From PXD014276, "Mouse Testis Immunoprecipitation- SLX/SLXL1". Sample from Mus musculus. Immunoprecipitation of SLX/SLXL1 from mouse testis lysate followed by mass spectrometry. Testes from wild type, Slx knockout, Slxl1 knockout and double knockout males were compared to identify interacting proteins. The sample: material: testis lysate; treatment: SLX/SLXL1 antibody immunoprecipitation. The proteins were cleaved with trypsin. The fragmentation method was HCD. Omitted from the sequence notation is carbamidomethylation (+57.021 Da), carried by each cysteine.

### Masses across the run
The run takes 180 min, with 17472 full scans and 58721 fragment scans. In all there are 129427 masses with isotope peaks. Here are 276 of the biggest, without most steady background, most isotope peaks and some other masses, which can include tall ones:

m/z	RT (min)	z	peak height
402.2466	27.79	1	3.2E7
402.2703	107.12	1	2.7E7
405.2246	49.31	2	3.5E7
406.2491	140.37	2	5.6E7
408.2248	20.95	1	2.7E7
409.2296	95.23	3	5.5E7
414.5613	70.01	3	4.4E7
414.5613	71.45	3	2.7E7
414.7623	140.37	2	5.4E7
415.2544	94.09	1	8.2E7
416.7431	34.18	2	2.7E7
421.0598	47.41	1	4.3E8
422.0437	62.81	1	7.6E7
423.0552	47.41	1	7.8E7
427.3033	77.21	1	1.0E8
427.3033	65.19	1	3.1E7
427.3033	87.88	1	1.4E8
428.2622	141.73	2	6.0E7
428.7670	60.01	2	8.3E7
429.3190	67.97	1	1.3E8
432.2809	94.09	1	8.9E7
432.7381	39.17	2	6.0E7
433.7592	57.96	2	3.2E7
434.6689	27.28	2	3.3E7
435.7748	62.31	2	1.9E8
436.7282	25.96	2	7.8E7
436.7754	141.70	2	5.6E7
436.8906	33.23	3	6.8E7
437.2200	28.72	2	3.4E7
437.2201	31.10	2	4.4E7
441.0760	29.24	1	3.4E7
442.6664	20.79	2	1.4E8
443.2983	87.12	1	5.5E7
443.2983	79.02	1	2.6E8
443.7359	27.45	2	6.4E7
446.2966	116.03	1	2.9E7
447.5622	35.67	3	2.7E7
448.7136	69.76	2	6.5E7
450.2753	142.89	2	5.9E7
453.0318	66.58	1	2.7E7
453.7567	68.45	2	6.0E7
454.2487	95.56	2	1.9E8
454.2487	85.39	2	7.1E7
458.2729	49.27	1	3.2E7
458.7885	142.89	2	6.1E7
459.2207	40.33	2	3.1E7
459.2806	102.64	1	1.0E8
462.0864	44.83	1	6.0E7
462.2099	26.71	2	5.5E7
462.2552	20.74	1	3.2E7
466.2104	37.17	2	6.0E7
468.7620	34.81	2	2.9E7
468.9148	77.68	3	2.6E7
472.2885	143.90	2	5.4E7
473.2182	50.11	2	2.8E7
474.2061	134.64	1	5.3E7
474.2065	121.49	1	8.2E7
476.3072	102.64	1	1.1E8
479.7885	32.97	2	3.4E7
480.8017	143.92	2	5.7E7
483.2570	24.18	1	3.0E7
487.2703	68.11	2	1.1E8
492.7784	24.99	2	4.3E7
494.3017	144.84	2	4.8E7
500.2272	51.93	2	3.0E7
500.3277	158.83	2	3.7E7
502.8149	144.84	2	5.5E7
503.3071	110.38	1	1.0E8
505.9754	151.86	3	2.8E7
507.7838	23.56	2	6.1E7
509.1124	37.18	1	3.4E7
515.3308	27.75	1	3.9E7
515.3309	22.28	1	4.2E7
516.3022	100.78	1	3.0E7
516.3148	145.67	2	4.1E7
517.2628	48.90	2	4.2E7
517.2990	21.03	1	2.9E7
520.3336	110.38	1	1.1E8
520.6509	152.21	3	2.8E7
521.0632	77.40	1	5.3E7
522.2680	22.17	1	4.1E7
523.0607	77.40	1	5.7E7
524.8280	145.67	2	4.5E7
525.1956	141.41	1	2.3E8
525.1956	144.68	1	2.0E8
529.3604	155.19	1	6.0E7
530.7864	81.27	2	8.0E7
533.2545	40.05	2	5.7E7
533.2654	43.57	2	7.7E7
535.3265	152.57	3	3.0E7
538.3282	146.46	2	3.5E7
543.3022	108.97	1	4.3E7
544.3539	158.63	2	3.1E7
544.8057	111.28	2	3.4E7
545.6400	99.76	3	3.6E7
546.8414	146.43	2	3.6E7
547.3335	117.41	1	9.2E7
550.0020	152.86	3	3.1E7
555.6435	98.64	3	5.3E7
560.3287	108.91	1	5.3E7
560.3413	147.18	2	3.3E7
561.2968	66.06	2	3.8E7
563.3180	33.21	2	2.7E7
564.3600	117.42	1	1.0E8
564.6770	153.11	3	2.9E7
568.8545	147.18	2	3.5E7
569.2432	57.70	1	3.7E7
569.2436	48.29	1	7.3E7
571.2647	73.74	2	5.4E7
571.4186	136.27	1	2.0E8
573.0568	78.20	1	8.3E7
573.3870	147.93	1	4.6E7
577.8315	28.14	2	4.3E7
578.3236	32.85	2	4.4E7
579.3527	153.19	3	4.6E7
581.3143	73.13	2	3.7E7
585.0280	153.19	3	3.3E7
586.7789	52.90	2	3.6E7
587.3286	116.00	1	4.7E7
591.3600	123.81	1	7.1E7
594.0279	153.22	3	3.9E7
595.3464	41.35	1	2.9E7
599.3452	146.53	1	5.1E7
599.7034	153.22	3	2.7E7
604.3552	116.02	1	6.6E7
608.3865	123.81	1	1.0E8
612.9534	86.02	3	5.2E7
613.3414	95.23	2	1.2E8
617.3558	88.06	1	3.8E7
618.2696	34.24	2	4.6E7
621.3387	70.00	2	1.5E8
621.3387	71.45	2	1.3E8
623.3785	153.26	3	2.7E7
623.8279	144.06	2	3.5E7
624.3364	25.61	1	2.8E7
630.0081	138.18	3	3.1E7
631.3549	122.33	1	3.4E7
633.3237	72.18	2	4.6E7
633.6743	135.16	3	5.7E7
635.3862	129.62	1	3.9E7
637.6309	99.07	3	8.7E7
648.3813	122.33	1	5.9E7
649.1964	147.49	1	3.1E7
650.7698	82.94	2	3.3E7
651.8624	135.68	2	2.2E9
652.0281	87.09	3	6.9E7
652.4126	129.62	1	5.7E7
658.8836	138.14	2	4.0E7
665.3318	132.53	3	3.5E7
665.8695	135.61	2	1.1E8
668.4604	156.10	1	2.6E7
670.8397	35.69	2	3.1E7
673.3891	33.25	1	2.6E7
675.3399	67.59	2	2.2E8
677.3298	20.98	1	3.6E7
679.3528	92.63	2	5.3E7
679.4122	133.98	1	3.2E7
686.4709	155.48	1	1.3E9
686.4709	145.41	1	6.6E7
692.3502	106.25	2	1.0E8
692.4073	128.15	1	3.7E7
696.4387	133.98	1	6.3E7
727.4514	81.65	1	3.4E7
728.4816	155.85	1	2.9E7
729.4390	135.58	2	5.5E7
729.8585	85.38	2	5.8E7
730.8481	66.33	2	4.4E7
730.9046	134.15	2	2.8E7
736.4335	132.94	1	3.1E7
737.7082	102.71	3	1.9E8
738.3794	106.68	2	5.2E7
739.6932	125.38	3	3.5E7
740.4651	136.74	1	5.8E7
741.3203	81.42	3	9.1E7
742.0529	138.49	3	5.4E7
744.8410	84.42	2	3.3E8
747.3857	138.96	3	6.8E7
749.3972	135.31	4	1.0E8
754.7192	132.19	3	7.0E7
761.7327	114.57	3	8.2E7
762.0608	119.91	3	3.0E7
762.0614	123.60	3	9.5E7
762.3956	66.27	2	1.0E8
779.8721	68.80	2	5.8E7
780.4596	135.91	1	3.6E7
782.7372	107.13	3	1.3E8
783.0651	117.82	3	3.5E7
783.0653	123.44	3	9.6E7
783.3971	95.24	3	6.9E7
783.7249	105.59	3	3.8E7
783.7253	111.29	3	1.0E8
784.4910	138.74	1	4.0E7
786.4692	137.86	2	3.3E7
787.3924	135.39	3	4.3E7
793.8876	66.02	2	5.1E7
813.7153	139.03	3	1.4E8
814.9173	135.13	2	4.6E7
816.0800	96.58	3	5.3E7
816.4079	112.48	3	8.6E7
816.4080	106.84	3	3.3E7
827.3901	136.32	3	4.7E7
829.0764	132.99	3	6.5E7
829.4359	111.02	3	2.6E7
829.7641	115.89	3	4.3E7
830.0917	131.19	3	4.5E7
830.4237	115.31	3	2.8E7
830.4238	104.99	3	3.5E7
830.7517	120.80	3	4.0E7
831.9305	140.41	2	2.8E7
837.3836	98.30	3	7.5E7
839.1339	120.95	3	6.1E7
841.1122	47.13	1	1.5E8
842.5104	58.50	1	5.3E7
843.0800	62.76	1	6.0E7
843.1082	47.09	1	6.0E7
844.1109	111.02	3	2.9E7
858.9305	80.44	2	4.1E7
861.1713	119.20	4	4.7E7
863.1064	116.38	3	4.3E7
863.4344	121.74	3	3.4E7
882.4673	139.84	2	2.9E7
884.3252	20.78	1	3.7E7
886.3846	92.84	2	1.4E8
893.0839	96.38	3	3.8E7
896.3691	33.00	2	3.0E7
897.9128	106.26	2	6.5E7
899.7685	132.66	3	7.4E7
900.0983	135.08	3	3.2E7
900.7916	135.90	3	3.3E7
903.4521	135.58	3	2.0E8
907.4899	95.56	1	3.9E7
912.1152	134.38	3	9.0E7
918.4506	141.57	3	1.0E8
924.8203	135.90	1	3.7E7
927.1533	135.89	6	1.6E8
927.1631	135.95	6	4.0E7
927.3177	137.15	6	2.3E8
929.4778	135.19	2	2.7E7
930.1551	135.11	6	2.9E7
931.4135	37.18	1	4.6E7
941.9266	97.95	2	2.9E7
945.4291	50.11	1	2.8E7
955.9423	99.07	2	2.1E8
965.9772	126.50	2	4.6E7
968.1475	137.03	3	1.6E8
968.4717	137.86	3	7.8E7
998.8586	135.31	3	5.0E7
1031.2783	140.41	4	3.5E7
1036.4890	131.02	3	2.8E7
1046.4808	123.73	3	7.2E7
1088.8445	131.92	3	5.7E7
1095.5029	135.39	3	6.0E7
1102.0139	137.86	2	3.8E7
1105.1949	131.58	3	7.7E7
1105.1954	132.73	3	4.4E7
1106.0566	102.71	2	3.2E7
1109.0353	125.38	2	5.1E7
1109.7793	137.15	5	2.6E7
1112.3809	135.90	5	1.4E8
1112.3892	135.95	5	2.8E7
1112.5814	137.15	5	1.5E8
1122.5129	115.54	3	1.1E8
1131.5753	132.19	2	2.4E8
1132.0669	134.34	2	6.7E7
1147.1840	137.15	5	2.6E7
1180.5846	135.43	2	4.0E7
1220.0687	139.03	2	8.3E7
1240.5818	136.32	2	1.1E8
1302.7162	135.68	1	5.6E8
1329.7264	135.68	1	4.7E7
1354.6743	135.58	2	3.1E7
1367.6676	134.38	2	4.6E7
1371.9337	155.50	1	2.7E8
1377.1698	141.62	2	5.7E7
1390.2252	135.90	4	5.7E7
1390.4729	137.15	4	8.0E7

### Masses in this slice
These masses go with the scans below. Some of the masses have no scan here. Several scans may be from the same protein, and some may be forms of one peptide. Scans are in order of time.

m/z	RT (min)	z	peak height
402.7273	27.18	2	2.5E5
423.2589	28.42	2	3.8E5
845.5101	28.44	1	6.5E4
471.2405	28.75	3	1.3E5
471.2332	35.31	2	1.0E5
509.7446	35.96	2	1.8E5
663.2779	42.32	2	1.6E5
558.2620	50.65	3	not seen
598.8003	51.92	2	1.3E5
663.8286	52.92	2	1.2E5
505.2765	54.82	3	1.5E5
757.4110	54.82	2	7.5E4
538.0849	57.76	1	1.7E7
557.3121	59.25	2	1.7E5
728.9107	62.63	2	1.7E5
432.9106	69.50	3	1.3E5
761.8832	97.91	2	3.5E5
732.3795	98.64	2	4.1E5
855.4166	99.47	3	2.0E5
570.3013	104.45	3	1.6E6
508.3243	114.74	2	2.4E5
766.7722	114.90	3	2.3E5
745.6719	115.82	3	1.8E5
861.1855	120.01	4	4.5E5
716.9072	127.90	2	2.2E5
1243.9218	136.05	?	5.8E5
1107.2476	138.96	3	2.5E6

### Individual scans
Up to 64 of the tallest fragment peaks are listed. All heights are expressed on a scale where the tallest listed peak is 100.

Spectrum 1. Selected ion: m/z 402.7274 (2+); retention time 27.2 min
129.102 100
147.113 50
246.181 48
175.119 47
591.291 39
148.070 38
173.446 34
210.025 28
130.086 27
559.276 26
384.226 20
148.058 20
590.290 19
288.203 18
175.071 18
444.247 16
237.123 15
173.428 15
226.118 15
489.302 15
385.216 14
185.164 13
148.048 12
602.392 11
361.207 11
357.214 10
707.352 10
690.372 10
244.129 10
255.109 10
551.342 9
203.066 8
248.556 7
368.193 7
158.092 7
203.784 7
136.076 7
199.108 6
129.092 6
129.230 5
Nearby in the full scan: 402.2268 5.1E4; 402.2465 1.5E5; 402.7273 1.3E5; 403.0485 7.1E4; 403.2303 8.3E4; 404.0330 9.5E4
Potential peptides:
* DSLKDVK (almost certain, 99%)
Protein: Dynein light chain Tctex-type protein 2 (Dynlt2, P11985)
Annotated peaks: y1-H2O 129.102, y1-NH3 130.086, y1 147.113, a2 175.071, b2 203.066, y2 246.181, internal-LKD 357.214, y3 361.207, b4 444.247, y4 489.302, b5 559.276, y5 602.392

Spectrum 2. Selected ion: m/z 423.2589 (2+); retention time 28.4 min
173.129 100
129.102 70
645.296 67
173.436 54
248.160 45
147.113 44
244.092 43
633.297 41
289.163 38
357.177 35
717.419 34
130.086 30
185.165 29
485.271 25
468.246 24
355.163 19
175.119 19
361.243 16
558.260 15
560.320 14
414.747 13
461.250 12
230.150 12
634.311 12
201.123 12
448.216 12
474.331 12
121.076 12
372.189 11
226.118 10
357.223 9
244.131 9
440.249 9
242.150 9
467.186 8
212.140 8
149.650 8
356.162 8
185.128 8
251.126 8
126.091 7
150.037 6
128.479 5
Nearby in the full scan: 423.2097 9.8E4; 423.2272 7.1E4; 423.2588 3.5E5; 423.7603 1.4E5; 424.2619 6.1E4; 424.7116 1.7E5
Potential peptides:
* KDQLITK (almost certain, 99%)
Protein: Spermatogenesis-associated protein 24 (Spata24, Q6P926)
Annotated peaks: y1-H2O 129.102, y1-NH3 130.086, y1 147.113, b2-H2O 226.118, y2-H2O 230.150, b2 244.131, y2 248.160, b3-NH3 355.163, internal-DQL 357.177, y3 361.243, b3 372.189, p-NH3²⁺ 414.747, b4-NH3 468.246, y4 474.331, b4 485.271, y6 717.419

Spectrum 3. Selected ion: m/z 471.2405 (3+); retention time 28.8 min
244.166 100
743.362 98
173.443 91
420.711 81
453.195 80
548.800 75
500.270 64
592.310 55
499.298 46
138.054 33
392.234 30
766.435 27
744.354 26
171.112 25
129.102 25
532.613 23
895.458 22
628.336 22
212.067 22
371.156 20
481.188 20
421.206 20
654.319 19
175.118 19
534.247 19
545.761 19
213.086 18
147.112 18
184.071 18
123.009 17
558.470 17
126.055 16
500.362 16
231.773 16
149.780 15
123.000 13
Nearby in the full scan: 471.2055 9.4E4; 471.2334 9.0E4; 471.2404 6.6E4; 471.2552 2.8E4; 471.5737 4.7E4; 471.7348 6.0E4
Potential peptides:
* NNSPSEAGRPQVR (almost certain, 99%)
Protein: Spermatogenesis-associated protein 21 (Spata21, Q8BHW6)
Annotated peaks: y1 175.118, b2-NH3 212.067, y7²⁺ 392.234, y4 499.298, y9²⁺ 500.270, y10²⁺ 548.800, y11²⁺ 592.310, y7-NH3 766.435

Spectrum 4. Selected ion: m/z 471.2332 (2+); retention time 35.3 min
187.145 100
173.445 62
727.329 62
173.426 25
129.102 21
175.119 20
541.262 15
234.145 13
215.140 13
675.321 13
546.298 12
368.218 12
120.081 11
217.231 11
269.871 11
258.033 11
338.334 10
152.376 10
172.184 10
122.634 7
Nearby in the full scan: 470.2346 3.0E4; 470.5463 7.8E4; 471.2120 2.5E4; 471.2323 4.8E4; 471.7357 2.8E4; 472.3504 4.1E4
Potential peptides:
* TIGEGSYSK (highly likely, 90%)
Protein: Testis-specific serine/threonine-protein kinase 6 (Tssk6, Q925K9)
Annotated peaks: y1-H2O 129.102, a2 187.145, b2 215.140, y2 234.145, y5 541.262, y7 727.329

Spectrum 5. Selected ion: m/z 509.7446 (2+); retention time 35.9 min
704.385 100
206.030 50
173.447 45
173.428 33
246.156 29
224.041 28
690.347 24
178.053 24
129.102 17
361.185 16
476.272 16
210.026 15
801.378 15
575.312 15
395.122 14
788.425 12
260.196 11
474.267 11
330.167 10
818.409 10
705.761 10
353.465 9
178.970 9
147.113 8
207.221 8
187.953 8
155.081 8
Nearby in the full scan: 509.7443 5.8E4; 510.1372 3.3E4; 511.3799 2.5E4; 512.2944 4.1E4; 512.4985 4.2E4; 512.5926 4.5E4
Potential peptides:
* EAQDTLDAR (almost certain, 99%)
Protein: Peroxisomal ATPase PEX1 (Pex1, Q5BL07)
Annotated peaks: y2 246.156, internal-DTL 330.167, y3 361.185, y4 474.267, y5 575.312, y6 690.347, y7-NH3 801.378, y7 818.409

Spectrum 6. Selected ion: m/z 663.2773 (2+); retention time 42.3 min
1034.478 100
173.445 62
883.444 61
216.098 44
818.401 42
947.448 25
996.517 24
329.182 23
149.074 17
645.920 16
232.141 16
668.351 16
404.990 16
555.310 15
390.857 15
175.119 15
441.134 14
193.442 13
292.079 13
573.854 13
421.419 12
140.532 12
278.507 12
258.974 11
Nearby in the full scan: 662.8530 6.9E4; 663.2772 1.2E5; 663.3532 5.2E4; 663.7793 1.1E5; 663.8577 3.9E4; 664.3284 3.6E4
Potential peptides:
* MCSESEQLEGR (almost certain, 99%)
Protein: Outer dynein arm-docking complex subunit 1 (Odad1, Q3UX62)
Annotated peaks: y1 175.119, y2 232.141, b2 292.079, y7 818.401, y8 947.448, y9 1034.478
Probably mixed in: SQLLGSAHEVQR (2+, m/z 662.85): b2 216.098, b3 329.182, y5 668.351, y8 883.444, y9 996.517

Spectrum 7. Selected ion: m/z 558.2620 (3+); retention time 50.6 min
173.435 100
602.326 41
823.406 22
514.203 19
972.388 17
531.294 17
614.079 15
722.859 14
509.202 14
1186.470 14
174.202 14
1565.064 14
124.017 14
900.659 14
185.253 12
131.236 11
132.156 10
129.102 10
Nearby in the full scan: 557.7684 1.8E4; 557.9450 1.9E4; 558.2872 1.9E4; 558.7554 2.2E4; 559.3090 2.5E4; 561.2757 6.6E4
Potential peptides:
* HFNDQSENVAEINR (highly likely, 90%)
Protein: Peroxisomal ATPase PEX1 (Pex1, Q5BL07)
Annotated peaks: b4 514.203, y4 531.294, y5 602.326, b8 972.388

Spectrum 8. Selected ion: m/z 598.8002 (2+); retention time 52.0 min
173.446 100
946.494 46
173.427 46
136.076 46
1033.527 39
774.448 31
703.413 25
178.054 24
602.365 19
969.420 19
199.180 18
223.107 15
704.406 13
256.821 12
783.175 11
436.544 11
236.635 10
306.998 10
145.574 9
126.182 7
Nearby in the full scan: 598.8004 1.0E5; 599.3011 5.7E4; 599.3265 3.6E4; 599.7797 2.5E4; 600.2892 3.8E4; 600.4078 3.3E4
Potential peptides:
* YSGDATLVSQR (almost certain, 99%)
Protein: Outer dynein arm-docking complex subunit 3 (ODAD3, Q8BSN3)
Annotated peaks: immonium Y 136.076, a2 223.107, y5 602.365, y6 703.413, y7 774.448, y9 946.494, y10 1033.527

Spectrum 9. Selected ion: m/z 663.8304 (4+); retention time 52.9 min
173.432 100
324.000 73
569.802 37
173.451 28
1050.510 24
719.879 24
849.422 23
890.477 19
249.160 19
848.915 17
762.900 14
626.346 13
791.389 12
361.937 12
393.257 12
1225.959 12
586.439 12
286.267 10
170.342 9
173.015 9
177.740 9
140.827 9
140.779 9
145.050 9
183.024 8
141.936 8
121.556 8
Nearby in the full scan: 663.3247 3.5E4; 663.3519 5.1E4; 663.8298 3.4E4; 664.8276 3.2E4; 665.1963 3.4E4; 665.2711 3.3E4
Potential peptides:
* ELRPTGSSQDGSGELPTQEPSARPR (about even, 60%)
Protein: Spermatogenesis-associated protein 21 (Spata21, Q8BHW6), if the peptide is right
Annotated peaks: y10²⁺ 569.802, y11²⁺ 626.346, y14²⁺ 762.900, y16²⁺ 848.915, y16²⁺+i 849.422

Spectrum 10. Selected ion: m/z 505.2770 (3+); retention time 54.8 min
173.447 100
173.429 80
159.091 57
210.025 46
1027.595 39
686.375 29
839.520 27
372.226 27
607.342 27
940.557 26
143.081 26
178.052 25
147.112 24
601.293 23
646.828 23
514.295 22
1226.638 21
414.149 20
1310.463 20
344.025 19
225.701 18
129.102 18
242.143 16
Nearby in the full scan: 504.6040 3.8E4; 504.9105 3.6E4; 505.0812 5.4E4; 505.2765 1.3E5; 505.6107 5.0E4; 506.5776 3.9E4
Potential peptides:
* AAGTWSTLRPTPQK (almost certain, 99%)
Protein: Protein hinderin (Kiaa1328, Q6NZK5)
Annotated peaks: y1-H2O 129.102, b2 143.081, y1 147.112, immonium W 159.091, y3 372.226, y9²⁺ 514.295, y10²⁺ 607.342, y12²⁺ 686.375, y7 839.520, y8 940.557, y9 1027.595

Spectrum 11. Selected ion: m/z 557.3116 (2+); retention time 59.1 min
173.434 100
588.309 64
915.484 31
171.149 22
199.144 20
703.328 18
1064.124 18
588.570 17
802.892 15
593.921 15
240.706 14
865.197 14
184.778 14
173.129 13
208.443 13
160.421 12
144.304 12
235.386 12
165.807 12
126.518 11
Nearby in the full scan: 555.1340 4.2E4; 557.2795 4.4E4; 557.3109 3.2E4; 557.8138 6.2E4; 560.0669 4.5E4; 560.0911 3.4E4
Potential peptides:
* VVIVDPETNK (highly likely, 90%)
Protein: Desmoplakin (Dsp, E9Q557)
Annotated peaks: a2 171.149, b2 199.144, y5 588.309, y6 703.328, y8 915.484

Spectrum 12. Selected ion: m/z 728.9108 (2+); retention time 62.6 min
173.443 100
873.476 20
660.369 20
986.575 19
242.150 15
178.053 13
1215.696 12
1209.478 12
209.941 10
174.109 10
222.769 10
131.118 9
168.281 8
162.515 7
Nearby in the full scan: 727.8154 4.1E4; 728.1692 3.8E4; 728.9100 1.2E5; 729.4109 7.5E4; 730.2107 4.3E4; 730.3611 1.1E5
Potential peptides:
* LQTQINVAQSQVK (highly likely, 90%)
Protein: Outer dynein arm-docking complex subunit 1 (Odad1, Q3UX62)
Annotated peaks: b2 242.150, y6 660.369, y8 873.476, y9 986.575

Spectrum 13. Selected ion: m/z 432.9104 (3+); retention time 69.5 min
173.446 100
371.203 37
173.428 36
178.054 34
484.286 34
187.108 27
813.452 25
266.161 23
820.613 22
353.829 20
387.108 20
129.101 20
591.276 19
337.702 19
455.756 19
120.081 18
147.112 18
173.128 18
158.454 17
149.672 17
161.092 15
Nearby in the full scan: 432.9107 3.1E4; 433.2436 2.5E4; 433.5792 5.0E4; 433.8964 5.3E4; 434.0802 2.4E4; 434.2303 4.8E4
Potential peptides:
* TSVVPESILSHK (highly likely, 90%)
Protein: Outer dynein arm-docking complex subunit 1 (Odad1, Q3UX62)
Annotated peaks: y1-H2O 129.101, y1 147.112, a2 161.092, y2-H2O 266.161, y3 371.203, y8²⁺ 455.756, b5 484.286, y7 813.452

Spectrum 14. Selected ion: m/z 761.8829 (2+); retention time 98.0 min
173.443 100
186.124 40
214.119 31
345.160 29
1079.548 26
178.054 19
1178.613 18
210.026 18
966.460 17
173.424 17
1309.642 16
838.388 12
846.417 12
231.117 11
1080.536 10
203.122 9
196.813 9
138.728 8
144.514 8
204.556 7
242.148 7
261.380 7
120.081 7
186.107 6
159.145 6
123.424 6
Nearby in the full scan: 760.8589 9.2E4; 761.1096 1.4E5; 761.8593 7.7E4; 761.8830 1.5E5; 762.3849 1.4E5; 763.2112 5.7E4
Potential peptides:
* NVMVLQDENFVSK (highly likely, 90%)
Protein: Spermatogenesis-associated protein 24 (Spata24, Q6P926)
Annotated peaks: immonium F 120.081, a2 186.124, internal-VM-CO 203.122, b2 214.119, internal-VM 231.117, b3 345.160, y7 838.388, y8 966.460, y9 1079.548, y10 1178.613, y11 1309.642

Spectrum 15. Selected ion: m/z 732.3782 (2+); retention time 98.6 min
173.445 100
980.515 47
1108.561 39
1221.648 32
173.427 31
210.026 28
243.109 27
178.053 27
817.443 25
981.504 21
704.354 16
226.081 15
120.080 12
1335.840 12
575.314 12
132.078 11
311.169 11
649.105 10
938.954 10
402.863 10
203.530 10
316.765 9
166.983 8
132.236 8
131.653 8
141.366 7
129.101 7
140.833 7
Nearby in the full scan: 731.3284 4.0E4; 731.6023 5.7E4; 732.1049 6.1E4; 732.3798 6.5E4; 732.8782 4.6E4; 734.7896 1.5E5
Potential peptides:
* NQLQYLEESAIR (almost certain, 99%)
Protein: Outer dynein arm-docking complex subunit 3 (ODAD3, Q8BSN3)
Annotated peaks: b2-NH3 226.081, b2 243.109, y5 575.314, y6 704.354, y7 817.443, y8 980.515, y9 1108.561, y10 1221.648

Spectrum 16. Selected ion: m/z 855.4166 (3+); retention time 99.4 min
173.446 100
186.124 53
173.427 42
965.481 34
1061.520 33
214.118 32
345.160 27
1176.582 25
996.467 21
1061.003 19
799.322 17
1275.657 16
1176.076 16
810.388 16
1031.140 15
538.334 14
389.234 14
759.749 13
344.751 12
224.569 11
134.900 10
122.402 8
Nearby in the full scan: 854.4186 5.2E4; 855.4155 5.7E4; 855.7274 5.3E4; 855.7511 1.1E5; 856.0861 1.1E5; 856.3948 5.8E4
Potential peptides:
* NVMVLQDENFVSKEEFHEIEK (about even, 60%)
Protein: Spermatogenesis-associated protein 24 (Spata24, Q6P926), if the peptide is right
Annotated peaks: a2 186.124, b2 214.118, b3 345.160, y3 389.234, y17²⁺ 1061.003, y19²⁺ 1176.076, y19²⁺+i 1176.582

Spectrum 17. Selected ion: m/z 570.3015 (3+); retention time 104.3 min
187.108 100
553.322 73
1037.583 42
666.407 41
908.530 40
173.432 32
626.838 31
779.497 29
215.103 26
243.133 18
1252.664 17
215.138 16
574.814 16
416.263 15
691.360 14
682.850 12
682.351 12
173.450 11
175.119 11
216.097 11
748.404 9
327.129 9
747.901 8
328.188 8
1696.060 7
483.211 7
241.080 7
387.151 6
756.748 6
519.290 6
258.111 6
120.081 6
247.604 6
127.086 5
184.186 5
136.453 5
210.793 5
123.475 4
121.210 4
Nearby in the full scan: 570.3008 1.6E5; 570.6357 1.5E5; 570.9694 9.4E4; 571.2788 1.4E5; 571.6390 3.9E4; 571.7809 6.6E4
Potential peptides:
* DVIESQEELIHQLR (almost certain, 99%)
Protein: Spermatogenesis-associated protein 24 (Spata24, Q6P926)
Annotated peaks: y1 175.119, a2 187.108, b2 215.103, internal-IE-CO 215.138, internal-SQ 216.097, internal-IE 243.133, internal-QE 258.111, b3 328.188, internal-QEE 387.151, y3 416.263, y8²⁺ 519.290, y4 553.322, y9-NH3²⁺ 574.814, y10²⁺ 626.838, y5 666.407, y11-H2O²⁺ 682.351, y11-NH3²⁺ 682.850, y11²⁺ 691.360, y12²⁺ 747.901, y12²⁺+i 748.404, y6 779.497, y7 908.530, y8 1037.583, y10 1252.664

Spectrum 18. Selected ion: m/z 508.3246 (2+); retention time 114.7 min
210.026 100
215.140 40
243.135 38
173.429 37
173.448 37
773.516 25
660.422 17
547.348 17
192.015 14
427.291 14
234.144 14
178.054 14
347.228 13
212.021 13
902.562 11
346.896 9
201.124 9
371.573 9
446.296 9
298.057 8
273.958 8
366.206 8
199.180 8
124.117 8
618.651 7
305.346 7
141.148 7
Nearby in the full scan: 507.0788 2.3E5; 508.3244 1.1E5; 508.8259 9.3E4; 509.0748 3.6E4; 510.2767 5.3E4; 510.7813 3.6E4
Potential peptides:
* LEILTVLSK (almost certain, 99%)
Protein: Peroxisomal ATPase PEX1 (Pex1, Q5BL07)
Annotated peaks: a2 215.140, y2 234.144, b2 243.135, y3 347.228, internal-ILTV 427.291, y4 446.296, y5 547.348, y6 660.422, y7 773.516, y8 902.562

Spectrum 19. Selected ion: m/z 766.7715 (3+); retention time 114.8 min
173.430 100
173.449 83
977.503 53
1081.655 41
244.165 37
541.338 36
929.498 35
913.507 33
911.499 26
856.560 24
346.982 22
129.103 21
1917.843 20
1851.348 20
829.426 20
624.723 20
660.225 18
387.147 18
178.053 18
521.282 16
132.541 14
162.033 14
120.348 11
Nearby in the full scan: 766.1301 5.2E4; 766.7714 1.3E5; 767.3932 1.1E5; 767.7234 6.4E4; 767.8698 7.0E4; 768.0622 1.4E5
Potential peptides:
* KLDSSPSLTLSSPQISLVTVPK as its M+1 isotope (about even, 60%)
Protein: Outer dynein arm-docking complex subunit 1 (Odad1, Q3UX62), if the peptide is right
Annotated peaks: y1-H2O 129.103, y2 244.165, y10²⁺ 541.338, y8 856.560, b9-H2O 911.499, b9 929.498, y10 1081.655

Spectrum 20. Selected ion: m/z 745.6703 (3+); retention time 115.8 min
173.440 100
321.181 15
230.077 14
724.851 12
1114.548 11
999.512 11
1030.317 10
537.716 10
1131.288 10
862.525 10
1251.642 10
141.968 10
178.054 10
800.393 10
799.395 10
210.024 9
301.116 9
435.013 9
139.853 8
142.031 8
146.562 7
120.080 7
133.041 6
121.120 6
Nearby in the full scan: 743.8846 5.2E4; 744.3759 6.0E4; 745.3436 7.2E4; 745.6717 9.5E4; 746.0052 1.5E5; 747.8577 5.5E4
Potential peptides:
* NDANTNSAFWDSLHLDDATK (highly likely, 90%)
Protein: Coiled-coil domain-containing protein 160 (Ccdc160, Q3UYG1)
Annotated peaks: immonium F 120.080, b2 230.077, b3 301.116, y7 799.395, y7+i 800.393, y9 999.512, y10 1114.548

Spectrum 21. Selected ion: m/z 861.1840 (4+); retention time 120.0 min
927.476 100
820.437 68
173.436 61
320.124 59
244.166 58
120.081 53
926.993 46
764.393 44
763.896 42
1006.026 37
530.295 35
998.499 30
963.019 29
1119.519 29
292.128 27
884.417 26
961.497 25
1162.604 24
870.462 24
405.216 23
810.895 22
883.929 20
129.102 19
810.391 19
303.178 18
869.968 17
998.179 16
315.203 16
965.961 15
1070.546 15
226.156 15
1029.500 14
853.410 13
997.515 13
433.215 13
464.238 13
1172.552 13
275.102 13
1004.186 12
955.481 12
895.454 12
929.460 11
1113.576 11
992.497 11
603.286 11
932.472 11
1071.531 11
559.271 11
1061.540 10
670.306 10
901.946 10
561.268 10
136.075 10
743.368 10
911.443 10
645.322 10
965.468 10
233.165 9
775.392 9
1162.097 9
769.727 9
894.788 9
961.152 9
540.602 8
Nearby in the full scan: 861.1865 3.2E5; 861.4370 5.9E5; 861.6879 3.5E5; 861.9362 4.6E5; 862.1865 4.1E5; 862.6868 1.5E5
Potential peptides: no reliable match

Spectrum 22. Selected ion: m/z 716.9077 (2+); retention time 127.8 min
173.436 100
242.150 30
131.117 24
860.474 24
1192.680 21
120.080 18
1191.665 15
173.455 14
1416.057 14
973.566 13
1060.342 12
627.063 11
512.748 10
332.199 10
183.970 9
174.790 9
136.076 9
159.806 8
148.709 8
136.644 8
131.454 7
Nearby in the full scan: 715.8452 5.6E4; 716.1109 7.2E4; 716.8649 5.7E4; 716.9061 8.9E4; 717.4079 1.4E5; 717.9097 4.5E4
Potential peptides:
* LQFALGEVEVLSK (highly likely, 90%)
Protein: Spermatogenesis-associated protein 24 (Spata24, Q6P926)
Annotated peaks: immonium F 120.080, b2 242.150, internal-FAL 332.199, y8 860.474, y9 973.566, y11 1191.665

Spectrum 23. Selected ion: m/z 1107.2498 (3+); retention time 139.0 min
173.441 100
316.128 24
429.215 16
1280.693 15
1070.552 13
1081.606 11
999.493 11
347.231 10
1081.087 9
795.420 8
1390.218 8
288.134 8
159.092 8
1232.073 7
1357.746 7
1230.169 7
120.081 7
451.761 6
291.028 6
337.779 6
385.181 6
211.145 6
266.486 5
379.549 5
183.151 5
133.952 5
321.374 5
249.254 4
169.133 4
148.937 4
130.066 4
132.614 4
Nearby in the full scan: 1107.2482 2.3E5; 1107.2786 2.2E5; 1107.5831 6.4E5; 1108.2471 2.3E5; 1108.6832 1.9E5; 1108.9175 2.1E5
Potential peptides: no confident match
Some peaks fit a peptide that may have been co-isolated: WELLQQM[Oxidation]NVGTRPINLEPIFQGYIDSLK (3+, m/z 1106.91): b2 316.128, y3 347.231, b3 429.215, y7 795.420, y9 1070.552, y11 1280.693

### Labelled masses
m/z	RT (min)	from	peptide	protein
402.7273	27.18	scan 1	DSLKDVK	Dynlt2
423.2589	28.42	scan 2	KDQLITK	Spata24
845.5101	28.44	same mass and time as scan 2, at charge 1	KDQLITK	Spata24
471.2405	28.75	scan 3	NNSPSEAGRPQVR	Spata21
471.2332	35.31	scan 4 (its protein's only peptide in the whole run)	TIGEGSYSK	Tssk6 (rests on one peptide)
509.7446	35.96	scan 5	EAQDTLDAR	Pex1
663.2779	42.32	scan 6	MCSESEQLEGR	Odad1
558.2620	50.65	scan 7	HFNDQSENVAEINR	Pex1
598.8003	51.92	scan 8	YSGDATLVSQR	ODAD3
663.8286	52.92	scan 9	ELRPTGSSQDGSGELPTQEPSARPR (uncertain)	Spata21, if the peptide is right
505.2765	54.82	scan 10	AAGTWSTLRPTPQK	Kiaa1328
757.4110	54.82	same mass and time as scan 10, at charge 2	AAGTWSTLRPTPQK	Kiaa1328
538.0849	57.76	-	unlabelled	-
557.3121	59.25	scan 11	VVIVDPETNK	Dsp
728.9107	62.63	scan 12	LQTQINVAQSQVK	Odad1
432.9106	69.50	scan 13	TSVVPESILSHK	Odad1
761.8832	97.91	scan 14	NVMVLQDENFVSK	Spata24
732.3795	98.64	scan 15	NQLQYLEESAIR	ODAD3
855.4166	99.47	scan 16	NVMVLQDENFVSKEEFHEIEK (uncertain)	Spata24, if the peptide is right
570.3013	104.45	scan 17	DVIESQEELIHQLR	Spata24
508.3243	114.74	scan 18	LEILTVLSK	Pex1
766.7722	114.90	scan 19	KLDSSPSLTLSSPQISLVTVPK as its M+1 isotope (uncertain)	Odad1, if the peptide is right
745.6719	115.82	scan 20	NDANTNSAFWDSLHLDDATK	Ccdc160
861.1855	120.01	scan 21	unlabelled	-
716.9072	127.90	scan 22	LQFALGEVEVLSK	Spata24
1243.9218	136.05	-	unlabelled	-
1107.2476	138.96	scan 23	unlabelled	-

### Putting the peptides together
- Scans 2, 14, 17 and 22: 4 peptides of Spermatogenesis-associated protein 24 (Spata24, Q6P926). These scans cover residues 24-50, 81-93 and 120-126 of its 205 residues. Scan 16 may belong here too.
- Scans 5, 7 and 18: 3 peptides of Peroxisomal ATPase PEX1 (Pex1, Q5BL07). These scans cover residues 65-78, 616-624 and 1015-1023 of its 1284 residues.
- Scans 6, 12 and 13: 3 peptides of Outer dynein arm-docking complex subunit 1 (Odad1, Q3UX62). These scans cover residues 34-46, 354-364 and 529-540 of its 658 residues. Scan 19 may belong here too.
- Scans 8 and 15: 2 peptides of Outer dynein arm-docking complex subunit 3 (ODAD3, Q8BSN3). These scans cover residues 277-288 and 414-424 of its 593 residues.